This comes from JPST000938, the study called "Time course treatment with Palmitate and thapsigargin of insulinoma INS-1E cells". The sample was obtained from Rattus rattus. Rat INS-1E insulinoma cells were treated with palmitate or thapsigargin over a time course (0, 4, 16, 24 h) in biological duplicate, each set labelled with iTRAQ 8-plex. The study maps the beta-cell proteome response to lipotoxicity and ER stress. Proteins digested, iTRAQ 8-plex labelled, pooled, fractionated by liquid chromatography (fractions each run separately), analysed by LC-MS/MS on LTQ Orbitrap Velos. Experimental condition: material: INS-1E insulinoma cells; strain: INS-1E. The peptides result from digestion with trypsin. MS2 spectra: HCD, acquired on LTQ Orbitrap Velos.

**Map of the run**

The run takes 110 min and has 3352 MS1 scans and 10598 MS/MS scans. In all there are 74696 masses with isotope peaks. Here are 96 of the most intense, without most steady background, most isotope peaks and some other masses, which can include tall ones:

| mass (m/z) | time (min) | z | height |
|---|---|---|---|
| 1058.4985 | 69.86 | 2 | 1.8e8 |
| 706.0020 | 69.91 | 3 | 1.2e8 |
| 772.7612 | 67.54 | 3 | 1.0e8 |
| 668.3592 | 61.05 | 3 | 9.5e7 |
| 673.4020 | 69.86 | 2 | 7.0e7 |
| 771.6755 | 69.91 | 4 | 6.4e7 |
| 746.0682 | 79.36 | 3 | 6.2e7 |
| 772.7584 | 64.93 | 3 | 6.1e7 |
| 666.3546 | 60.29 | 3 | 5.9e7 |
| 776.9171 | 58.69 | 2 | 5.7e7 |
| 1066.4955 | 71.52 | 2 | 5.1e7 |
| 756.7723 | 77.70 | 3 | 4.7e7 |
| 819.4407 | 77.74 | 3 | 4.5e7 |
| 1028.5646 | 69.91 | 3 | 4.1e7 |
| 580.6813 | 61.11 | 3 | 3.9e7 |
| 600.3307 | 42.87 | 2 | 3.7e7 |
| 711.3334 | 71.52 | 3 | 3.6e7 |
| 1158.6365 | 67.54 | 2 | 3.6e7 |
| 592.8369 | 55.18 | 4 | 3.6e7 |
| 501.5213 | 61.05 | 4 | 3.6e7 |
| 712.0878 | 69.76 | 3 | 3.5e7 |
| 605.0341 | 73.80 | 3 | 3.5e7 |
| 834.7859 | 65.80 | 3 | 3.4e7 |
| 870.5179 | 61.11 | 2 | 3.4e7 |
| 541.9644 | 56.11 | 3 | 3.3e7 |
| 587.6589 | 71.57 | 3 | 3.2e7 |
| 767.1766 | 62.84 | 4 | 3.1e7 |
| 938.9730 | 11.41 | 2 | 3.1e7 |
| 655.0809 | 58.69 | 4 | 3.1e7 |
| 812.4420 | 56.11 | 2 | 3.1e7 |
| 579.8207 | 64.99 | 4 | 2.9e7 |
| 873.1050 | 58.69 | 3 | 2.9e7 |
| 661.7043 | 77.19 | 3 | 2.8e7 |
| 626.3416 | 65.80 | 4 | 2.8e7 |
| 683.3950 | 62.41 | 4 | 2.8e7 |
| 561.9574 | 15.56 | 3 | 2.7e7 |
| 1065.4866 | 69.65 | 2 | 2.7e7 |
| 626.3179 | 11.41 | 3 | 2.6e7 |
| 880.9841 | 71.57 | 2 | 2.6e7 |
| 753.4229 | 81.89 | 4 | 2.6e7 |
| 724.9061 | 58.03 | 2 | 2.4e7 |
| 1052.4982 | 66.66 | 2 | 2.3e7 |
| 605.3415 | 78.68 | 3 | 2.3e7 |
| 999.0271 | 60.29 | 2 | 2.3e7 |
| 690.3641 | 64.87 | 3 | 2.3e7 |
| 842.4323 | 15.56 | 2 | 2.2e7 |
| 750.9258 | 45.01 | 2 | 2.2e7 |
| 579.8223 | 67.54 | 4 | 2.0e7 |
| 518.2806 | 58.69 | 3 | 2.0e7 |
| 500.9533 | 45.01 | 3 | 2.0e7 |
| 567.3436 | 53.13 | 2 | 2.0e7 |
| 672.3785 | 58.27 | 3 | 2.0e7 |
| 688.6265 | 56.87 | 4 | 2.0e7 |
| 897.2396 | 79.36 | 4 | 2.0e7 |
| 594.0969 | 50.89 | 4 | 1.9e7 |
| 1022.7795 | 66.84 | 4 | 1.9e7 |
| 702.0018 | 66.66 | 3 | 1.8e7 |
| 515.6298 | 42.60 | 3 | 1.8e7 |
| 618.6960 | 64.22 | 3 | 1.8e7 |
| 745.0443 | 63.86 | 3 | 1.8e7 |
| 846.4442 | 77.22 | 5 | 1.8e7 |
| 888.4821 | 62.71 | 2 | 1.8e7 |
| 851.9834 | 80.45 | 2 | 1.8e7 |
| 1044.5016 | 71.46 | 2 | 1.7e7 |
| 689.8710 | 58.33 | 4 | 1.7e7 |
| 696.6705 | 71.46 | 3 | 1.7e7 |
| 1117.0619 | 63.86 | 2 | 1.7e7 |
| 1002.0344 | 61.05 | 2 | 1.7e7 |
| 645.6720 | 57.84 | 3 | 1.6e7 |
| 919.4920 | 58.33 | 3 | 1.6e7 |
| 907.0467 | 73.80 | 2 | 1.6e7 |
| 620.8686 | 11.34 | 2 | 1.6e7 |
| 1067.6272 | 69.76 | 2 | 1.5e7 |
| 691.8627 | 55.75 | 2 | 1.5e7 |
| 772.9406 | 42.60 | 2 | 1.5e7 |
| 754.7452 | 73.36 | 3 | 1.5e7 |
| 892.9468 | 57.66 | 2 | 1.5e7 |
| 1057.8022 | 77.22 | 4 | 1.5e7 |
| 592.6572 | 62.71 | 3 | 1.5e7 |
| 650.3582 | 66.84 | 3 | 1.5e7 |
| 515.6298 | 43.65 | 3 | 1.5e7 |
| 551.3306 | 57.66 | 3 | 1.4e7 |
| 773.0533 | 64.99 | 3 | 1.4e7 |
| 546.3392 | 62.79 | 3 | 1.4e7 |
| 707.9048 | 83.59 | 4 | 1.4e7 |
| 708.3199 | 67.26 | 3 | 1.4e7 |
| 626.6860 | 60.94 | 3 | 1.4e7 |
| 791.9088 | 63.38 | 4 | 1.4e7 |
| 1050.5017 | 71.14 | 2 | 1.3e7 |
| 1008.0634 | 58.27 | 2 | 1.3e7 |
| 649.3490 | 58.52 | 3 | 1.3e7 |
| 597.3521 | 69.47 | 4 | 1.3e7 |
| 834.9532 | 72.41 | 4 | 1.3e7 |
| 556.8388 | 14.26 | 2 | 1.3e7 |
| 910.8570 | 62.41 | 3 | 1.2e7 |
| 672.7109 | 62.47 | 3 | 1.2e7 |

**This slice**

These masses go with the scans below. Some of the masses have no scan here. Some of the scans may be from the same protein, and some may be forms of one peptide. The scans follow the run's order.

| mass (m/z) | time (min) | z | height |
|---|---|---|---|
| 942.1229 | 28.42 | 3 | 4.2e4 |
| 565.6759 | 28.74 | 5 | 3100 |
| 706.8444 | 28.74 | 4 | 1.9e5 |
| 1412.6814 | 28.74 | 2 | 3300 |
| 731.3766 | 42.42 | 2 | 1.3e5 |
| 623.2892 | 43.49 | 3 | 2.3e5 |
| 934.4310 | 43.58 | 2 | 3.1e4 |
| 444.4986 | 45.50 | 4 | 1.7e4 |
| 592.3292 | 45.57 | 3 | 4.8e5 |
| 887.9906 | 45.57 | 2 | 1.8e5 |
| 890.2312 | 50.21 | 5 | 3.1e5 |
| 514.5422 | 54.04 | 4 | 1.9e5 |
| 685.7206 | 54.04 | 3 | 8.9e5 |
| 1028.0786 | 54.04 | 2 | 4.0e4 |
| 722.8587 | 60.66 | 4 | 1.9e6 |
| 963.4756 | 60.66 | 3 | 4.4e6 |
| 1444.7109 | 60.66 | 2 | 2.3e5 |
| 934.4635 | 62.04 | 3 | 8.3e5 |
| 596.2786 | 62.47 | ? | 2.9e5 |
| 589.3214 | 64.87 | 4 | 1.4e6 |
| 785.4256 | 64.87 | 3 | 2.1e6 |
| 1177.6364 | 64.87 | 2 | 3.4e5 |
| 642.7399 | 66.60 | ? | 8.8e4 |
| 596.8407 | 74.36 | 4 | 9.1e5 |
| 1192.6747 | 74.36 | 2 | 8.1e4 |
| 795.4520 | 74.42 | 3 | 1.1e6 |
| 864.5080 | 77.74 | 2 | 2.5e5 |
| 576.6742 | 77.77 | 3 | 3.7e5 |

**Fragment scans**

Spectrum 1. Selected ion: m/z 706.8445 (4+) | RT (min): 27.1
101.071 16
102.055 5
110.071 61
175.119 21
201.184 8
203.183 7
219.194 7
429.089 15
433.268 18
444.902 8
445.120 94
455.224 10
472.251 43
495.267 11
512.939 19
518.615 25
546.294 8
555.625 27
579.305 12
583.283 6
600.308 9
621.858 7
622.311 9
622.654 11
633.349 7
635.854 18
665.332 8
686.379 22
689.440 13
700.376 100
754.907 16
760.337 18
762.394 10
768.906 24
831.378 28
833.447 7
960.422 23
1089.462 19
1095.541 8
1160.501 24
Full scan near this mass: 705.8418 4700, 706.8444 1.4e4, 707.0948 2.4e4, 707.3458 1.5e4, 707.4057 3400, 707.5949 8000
Best hit: [iTRAQ8plex]-QAEEARLPAEHQAEEAC[Carbamidomethyl]QPAER
Confidence in the match: firm
Interpreted peaks: immonium Q (101.07), immonium E (102.06), immonium H (110.07), y1 (175.12), b1 (433.27), y4-NH3 (455.22), y4 (472.25), b6(2+) (495.27), b11(3+) (512.94), b12(3+) (555.63), b13(3+) (579.31), y5-NH3 (583.28), y5 (600.31), b3 (633.35), b9(2+) (635.85), b15(3+) (665.33), b10(2+) (700.38), y6 (760.34), b4 (762.39), b11(2+) (768.91), y7 (831.38), y8 (960.42), y9 (1089.46), y10 (1160.50)

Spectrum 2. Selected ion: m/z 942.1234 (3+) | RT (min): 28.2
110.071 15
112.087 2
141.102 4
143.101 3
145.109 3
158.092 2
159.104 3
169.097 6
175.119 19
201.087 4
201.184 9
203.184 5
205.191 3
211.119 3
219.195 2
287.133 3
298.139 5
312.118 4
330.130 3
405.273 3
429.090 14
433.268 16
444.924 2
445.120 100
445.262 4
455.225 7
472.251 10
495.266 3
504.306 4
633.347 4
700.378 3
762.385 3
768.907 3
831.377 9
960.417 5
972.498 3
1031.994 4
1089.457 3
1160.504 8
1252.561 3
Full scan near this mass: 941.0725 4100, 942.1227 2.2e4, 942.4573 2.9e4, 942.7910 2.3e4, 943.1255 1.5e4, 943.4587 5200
The same neutral mass as scan 1, in a different charge state. Shared peaks include that scan's b10(2+), b11(2+), y1, y4, y7, y8, y9 and y10.
Best hit: [iTRAQ8plex]-QAEEARLPAEHQAEEAC[Carbamidomethyl]QPAER
Confidence in the match: firm
Interpreted peaks: immonium H (110.07), immonium R-NH3 (112.09), internal PA-CO (141.10), y1-NH3 (158.09), internal PA (169.10), y1 (175.12), internal AE (201.09), y2-NH3 (287.13), internal PAE (298.14), internal AEE-H2O (312.12), internal AEE (330.13), a1 (405.27), b1 (433.27), y4-NH3 (455.23), y4 (472.25), b6(2+) (495.27), b2 (504.31), b3 (633.35), b10(2+) (700.38), b4 (762.39), b11(2+) (768.91), y7 (831.38), y8 (960.42), b6-NH3 (972.50), y18(2+) (1031.99), y9 (1089.46), y10 (1160.50)

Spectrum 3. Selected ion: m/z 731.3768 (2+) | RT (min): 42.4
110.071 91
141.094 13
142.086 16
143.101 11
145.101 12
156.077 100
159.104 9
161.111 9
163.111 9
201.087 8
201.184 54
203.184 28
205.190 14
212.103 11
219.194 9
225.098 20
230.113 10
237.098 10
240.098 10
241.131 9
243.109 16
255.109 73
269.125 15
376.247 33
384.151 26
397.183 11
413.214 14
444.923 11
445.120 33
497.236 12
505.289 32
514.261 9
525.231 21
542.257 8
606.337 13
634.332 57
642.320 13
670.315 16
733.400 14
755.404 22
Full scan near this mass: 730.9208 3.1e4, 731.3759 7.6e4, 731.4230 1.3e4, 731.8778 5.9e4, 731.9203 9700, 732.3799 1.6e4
Best hit: [iTRAQ8plex]-AEEVLSTNASH
Confidence in the match: firm
Interpreted peaks: immonium H (110.07), y1 (156.08), y2-H2O (225.10), y2 (243.11), b1 (376.25), b2 (505.29), a3 (606.34), b3 (634.33), b4 (733.40)

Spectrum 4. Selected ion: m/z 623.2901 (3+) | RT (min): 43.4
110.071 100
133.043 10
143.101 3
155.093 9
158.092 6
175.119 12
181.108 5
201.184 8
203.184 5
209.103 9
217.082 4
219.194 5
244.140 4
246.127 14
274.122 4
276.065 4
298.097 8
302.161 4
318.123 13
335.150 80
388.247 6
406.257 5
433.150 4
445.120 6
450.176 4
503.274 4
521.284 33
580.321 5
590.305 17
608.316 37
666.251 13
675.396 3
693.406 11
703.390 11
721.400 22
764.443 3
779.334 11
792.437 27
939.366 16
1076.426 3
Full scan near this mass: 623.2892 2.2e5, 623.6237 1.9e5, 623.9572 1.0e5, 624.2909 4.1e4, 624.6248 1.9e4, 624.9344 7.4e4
Best hit: [iTRAQ8plex]-TDSLAHC[Carbamidomethyl]ISEDC[Carbamidomethyl]R
Confidence in the match: firm
Interpreted peaks: immonium H (110.07), immonium C(cam) (133.04), y1-NH3 (158.09), y1 (175.12), internal AH-CO (181.11), internal AH (209.10), y3-NH3(2+) (217.08), internal C[Carbamidomethyl]I-CO (246.13), internal C[Carbamidomethyl]I (274.12), internal DC[Carbamidomethyl] (276.07), internal HC[Carbamidomethyl] (298.10), y2-NH3 (318.12), y2 (335.15), b1 (406.26), y3-NH3 (433.15), y3 (450.18), b2-H2O (503.27), b2 (521.28), a3 (580.32), b3-H2O (590.31), b3 (608.32), y5 (666.25), a4 (693.41), b4-H2O (703.39), b4 (721.40), a5 (764.44), y6 (779.33), b5 (792.44), y7 (939.37), y8 (1076.43)

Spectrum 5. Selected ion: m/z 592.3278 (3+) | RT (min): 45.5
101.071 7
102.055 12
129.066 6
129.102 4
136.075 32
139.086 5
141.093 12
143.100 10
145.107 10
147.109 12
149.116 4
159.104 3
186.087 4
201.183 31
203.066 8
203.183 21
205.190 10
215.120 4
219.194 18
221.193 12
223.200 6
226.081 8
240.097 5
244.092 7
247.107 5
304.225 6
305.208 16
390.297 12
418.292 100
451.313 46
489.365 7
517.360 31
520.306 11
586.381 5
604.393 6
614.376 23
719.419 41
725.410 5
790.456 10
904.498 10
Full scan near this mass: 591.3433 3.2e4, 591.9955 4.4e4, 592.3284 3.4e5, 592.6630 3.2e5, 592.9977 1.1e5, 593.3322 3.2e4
Best hit: [iTRAQ8plex]-LVSDANEQYK[iTRAQ8plex]
Confidence in the match: firm
Interpreted peaks: immonium Q (101.07), immonium E (102.06), immonium Y (136.08), internal AN (186.09), internal SD (203.07), internal NE-H2O (226.08), internal NE (244.09), cleaved tag (305.21), a1 (390.30), b1 (418.29), y1 (451.31), a2 (489.37), b2 (517.36), b3-H2O (586.38), b3 (604.39), y2 (614.38), b4 (719.42), y3-NH3 (725.41), b5 (790.46), b6 (904.50)

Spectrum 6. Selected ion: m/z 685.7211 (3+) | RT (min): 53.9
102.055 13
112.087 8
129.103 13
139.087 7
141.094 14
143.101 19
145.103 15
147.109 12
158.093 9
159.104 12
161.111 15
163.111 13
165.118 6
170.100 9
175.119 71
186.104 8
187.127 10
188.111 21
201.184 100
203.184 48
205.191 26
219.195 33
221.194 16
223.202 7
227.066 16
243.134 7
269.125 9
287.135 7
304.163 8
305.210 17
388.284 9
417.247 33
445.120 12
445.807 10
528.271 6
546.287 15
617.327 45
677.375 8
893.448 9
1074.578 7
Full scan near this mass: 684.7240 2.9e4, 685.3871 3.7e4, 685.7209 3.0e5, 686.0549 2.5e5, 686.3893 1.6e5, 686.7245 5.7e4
Best hit: [Acetyl]-SDK[iTRAQ8plex]SELK[iTRAQ8plex]AELER
Confidence in the match: firm
Interpreted peaks: a1 (102.06), immonium R-NH3 (112.09), y1-NH3 (158.09), y1 (175.12), b2-H2O (227.07), y2-NH3 (287.14), y2 (304.16), cleaved tag (305.21), y3 (417.25), y4-H2O (528.27), y4 (546.29), y5 (617.33), b3 (677.38), b5 (893.45)

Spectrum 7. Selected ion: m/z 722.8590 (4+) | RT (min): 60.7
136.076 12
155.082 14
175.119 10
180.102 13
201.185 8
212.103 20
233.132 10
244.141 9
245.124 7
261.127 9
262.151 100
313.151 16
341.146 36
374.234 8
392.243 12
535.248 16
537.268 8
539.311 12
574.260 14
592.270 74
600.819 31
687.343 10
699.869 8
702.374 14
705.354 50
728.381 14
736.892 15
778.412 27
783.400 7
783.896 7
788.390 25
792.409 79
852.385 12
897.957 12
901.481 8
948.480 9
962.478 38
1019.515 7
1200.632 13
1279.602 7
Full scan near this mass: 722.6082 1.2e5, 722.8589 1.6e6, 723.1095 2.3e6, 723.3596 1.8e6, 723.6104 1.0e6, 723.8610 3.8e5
Best hit: [iTRAQ8plex]-SFYLNRDPTGQPGGELM[Oxidation]LGGTDSR
Confidence in the match: firm
Interpreted peaks: immonium Y (136.08), internal PG (155.08), y1 (175.12), internal PGG (212.10), internal LM[Oxidation]-CO (233.13), y2-H2O (244.14), y2-NH3 (245.12), internal LM[Oxidation] (261.13), y2 (262.15), internal PGGE (341.15), b1 (392.24), y5 (535.25), b2 (539.31), y6-H2O (574.26), y6 (592.27), b7(2+) (600.82), y7-H2O (687.34), b9(2+) (699.87), b3 (702.37), y7 (705.35), b10(2+) (728.38), b11-H2O(2+) (783.40), b11-NH3(2+) (783.90), y8-CH4SO (788.39), b11(2+) (792.41), y8 (852.39), b14(2+) (897.96), y9-CH4SO (901.48), b15(2+) (962.48), b7 (1200.63)

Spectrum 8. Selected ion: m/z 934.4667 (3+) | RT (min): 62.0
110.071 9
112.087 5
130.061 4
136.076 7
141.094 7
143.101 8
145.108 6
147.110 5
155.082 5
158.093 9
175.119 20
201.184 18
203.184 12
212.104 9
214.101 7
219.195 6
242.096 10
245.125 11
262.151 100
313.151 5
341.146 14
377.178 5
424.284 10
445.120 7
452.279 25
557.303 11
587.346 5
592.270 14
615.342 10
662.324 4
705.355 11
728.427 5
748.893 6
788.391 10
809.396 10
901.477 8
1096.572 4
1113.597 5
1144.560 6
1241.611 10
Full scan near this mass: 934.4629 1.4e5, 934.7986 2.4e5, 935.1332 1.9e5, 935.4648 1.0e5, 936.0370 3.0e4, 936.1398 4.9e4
Relative to scan 7, this peptide measures about 87.03 Da lighter. The peaks in common include that scan's y1, y2, y6 and y7. Moved by the same mass, divided by the ion's charge: scan 7's b2 to 452.28 (b1 here), b3 to 615.34 (b2 here), b7 to 1113.60 (b6 here), b7(2+) to 557.30 (b6(2+) here), b11(2+) to 748.89 (b10(2+) here).
Best hit: [iTRAQ8plex]-FYLNRDPTGQP[Oxidation]GGELMLGGTDSR
Confidence in the match: fair
Close rivals: [iTRAQ8plex]-FYLNRDPTGQPGGELM[Oxidation]LGGTDSR - speculative
The peaks do not settle the modification site.
Interpreted peaks under the best match: immonium R-NH3 (112.09), immonium Y (136.08), y1-NH3 (158.09), y1 (175.12), y2-NH3 (245.13), y2 (262.15), y3 (377.18), a1 (424.28), b1 (452.28), b6(2+) (557.30), a2 (587.35), y6 (592.27), b2 (615.34), y7 (705.36), b3 (728.43), b10(2+) (748.89), b6-NH3 (1096.57), b6 (1113.60)

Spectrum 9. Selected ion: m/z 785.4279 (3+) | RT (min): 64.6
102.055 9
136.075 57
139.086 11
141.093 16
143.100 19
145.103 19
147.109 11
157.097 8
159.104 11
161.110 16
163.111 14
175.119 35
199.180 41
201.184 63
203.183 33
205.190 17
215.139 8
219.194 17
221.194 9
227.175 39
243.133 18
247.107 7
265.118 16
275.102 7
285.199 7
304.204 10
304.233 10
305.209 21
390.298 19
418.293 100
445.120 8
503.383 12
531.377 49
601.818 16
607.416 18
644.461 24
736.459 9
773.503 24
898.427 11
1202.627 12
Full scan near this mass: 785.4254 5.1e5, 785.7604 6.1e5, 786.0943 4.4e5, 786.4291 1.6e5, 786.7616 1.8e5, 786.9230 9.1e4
Best hit: [iTRAQ8plex]-LLLEYTDSSYEEK[iTRAQ8plex]R
Confidence in the match: firm
Interpreted peaks: immonium E (102.06), immonium Y (136.08), y1 (175.12), internal LL-CO (199.18), internal LE-CO (215.14), internal LL (227.18), internal LE (243.13), internal YT-H2O (247.11), internal YT (265.12), cleaved tag (305.21), a1 (390.30), b1 (418.29), a2 (503.38), b2 (531.38), y7(2+) (601.82), y2 (607.42), b3 (644.46), y3 (736.46), b4 (773.50), y7 (1202.63)

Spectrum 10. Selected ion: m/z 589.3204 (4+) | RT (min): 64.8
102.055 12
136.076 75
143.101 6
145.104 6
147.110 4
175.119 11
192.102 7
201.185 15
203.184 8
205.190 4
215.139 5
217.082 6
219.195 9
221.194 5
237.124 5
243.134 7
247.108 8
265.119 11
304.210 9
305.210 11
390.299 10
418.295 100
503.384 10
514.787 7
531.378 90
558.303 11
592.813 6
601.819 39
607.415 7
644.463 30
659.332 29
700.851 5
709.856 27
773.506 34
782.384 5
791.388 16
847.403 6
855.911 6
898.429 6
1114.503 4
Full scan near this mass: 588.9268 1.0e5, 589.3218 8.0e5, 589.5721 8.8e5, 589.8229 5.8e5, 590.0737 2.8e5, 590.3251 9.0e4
Same neutral mass as scan 9, at another charge and at about the same time. Recurring here: that scan's b1, b2, b3, b4, y1, y2 and y7(2+).
Best hit: [iTRAQ8plex]-LLLEYTDSSYEEK[iTRAQ8plex]R
Confidence in the match: firm
Interpreted peaks: immonium E (102.06), immonium Y (136.08), y1 (175.12), internal LE-CO (215.14), internal TD (217.08), internal YT-CO (237.12), internal LE (243.13), internal YT-H2O (247.11), internal YT (265.12), y2(2+) (304.21), cleaved tag (305.21), a1 (390.30), b1 (418.30), a2 (503.38), y5(2+) (514.79), b2 (531.38), y6(2+) (558.30), y7-H2O(2+) (592.81), y7(2+) (601.82), y2 (607.42), b3 (644.46), y8(2+) (659.33), y9-H2O(2+) (700.85), y9(2+) (709.86), b4 (773.51), y10-H2O(2+) (782.38), y10(2+) (791.39), y11-NH3(2+) (847.40), y11(2+) (855.91)

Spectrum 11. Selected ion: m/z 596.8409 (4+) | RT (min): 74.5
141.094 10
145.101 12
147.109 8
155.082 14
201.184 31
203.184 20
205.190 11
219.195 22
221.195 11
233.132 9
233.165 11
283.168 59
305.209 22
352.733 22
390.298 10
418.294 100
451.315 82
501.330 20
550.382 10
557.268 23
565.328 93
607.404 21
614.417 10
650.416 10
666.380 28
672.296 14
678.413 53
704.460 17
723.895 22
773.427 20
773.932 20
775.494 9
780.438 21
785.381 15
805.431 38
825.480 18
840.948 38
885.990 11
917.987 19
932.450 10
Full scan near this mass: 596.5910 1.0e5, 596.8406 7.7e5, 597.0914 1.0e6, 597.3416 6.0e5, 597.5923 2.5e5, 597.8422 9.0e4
Best hit: [iTRAQ8plex]-IM[Oxidation]LFIDGDRIDAPGVK[iTRAQ8plex]
Confidence in the match: firm
Interpreted peaks: internal PG (155.08), cleaved tag (305.21), y4(2+) (352.73), a1 (390.30), b1 (418.29), y1 (451.32), b2-CH4SO (501.33), y2 (550.38), b2 (565.33), y3 (607.40), b3-CH4SO (614.42), a3 (650.42), y10(2+) (666.38), b3 (678.41), y4 (704.46), y11(2+) (723.90), y5 (775.49), y12(2+) (780.44), b11(2+) (805.43), b4 (825.48), b12(2+) (840.95), b14(2+) (917.99)

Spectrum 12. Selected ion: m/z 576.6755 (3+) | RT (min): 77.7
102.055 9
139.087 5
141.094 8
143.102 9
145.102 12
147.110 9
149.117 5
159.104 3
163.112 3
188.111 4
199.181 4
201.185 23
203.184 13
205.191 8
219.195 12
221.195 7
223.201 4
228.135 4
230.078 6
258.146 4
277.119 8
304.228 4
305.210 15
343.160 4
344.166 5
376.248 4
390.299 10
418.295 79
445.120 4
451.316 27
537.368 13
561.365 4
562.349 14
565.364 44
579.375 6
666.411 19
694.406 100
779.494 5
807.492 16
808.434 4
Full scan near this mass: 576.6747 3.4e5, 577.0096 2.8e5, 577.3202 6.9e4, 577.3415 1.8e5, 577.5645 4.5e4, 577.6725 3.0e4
Best hit: [iTRAQ8plex]-LFEILNDQK[iTRAQ8plex]
Confidence in the match: firm
Interpreted peaks: immonium E (102.06), internal LN (228.14), internal ND (230.08), internal FE (277.12), cleaved tag (305.21), internal LND (343.16), a1 (390.30), b1 (418.30), y1 (451.32), a2 (537.37), y2-H2O (561.37), y2-NH3 (562.35), b2 (565.36), y2 (579.38), a3 (666.41), b3 (694.41), a4 (779.49), b4 (807.49), y4 (808.43)

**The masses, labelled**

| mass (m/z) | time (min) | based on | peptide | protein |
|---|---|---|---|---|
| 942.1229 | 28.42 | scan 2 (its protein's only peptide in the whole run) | [iTRAQ8plex]-QAEEARLPAEHQAEEAC[Carbamidomethyl]QPAER | Lrba (rests on one peptide) |
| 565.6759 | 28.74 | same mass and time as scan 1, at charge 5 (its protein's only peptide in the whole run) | [iTRAQ8plex]-QAEEARLPAEHQAEEAC[Carbamidomethyl]QPAER | Lrba (rests on one peptide) |
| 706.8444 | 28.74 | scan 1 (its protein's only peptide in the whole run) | [iTRAQ8plex]-QAEEARLPAEHQAEEAC[Carbamidomethyl]QPAER | Lrba (rests on one peptide) |
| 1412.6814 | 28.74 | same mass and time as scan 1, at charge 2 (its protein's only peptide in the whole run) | [iTRAQ8plex]-QAEEARLPAEHQAEEAC[Carbamidomethyl]QPAER | Lrba (rests on one peptide) |
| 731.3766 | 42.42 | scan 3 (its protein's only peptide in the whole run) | [iTRAQ8plex]-AEEVLSTNASH | Hmgn3 (rests on one peptide) |
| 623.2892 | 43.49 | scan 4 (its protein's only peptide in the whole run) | [iTRAQ8plex]-TDSLAHC[Carbamidomethyl]ISEDC[Carbamidomethyl]R | Similar to chromosome 6 open reading frame 130; hypothetical 9.7 kDa protein dJ34B21.3 (Predicted), isoform CRA_b (A6JIE6) (rests on one peptide) |
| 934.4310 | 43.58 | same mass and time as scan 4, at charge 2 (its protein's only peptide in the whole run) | [iTRAQ8plex]-TDSLAHC[Carbamidomethyl]ISEDC[Carbamidomethyl]R | Similar to chromosome 6 open reading frame 130; hypothetical 9.7 kDa protein dJ34B21.3 (Predicted), isoform CRA_b (A6JIE6) (rests on one peptide) |
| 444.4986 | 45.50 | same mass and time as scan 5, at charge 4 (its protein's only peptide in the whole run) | [iTRAQ8plex]-LVSDANEQYK[iTRAQ8plex] | Macf1 (rests on one peptide) |
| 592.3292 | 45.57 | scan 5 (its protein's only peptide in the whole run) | [iTRAQ8plex]-LVSDANEQYK[iTRAQ8plex] | Macf1 (rests on one peptide) |
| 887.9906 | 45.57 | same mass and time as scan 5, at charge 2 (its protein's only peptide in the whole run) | [iTRAQ8plex]-LVSDANEQYK[iTRAQ8plex] | Macf1 (rests on one peptide) |
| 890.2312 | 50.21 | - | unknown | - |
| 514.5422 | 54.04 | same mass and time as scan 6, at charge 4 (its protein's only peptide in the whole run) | [Acetyl]-SDK[iTRAQ8plex]SELK[iTRAQ8plex]AELER | Dync1i2 (rests on one peptide) |
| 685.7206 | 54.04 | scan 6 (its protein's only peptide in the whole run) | [Acetyl]-SDK[iTRAQ8plex]SELK[iTRAQ8plex]AELER | Dync1i2 (rests on one peptide) |
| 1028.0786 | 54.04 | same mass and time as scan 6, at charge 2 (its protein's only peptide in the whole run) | [Acetyl]-SDK[iTRAQ8plex]SELK[iTRAQ8plex]AELER | Dync1i2 (rests on one peptide) |
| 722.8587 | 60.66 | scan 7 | [iTRAQ8plex]-SFYLNRDPTGQPGGELM[Oxidation]LGGTDSR | Ctsd |
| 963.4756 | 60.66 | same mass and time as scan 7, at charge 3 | [iTRAQ8plex]-SFYLNRDPTGQPGGELM[Oxidation]LGGTDSR | Ctsd |
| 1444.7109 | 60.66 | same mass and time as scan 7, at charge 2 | [iTRAQ8plex]-SFYLNRDPTGQPGGELM[Oxidation]LGGTDSR | Ctsd |
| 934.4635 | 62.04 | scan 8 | [iTRAQ8plex]-FYLNRDPTGQP[Oxidation]GGELMLGGTDSR (site uncertain) | Ctsd |
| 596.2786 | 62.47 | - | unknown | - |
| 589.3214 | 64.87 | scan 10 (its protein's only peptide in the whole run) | [iTRAQ8plex]-LLLEYTDSSYEEK[iTRAQ8plex]R | Gstm4 (or a close relative) (rests on one peptide) |
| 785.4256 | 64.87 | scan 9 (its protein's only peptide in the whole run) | [iTRAQ8plex]-LLLEYTDSSYEEK[iTRAQ8plex]R | Gstm4 (or a close relative) (rests on one peptide) |
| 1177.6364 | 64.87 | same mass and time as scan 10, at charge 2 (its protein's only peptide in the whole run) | [iTRAQ8plex]-LLLEYTDSSYEEK[iTRAQ8plex]R | Gstm4 (or a close relative) (rests on one peptide) |
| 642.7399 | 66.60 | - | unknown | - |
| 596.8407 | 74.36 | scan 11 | [iTRAQ8plex]-IM[Oxidation]LFIDGDRIDAPGVK[iTRAQ8plex] | Xpnpep1 |
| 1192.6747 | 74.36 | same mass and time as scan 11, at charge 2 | [iTRAQ8plex]-IM[Oxidation]LFIDGDRIDAPGVK[iTRAQ8plex] | Xpnpep1 |
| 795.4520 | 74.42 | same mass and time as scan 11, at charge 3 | [iTRAQ8plex]-IM[Oxidation]LFIDGDRIDAPGVK[iTRAQ8plex] | Xpnpep1 |
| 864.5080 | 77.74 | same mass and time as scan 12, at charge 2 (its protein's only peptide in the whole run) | [iTRAQ8plex]-LFEILNDQK[iTRAQ8plex] | Ddx59 (rests on one peptide) |
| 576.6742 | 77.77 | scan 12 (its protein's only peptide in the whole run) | [iTRAQ8plex]-LFEILNDQK[iTRAQ8plex] | Ddx59 (rests on one peptide) |

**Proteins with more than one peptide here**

- Scans 7 and 8: 2 peptides of Cathepsin D (Ctsd, P24268, Rattus norvegicus). These scans cover residues 225-248 of its 407 residues.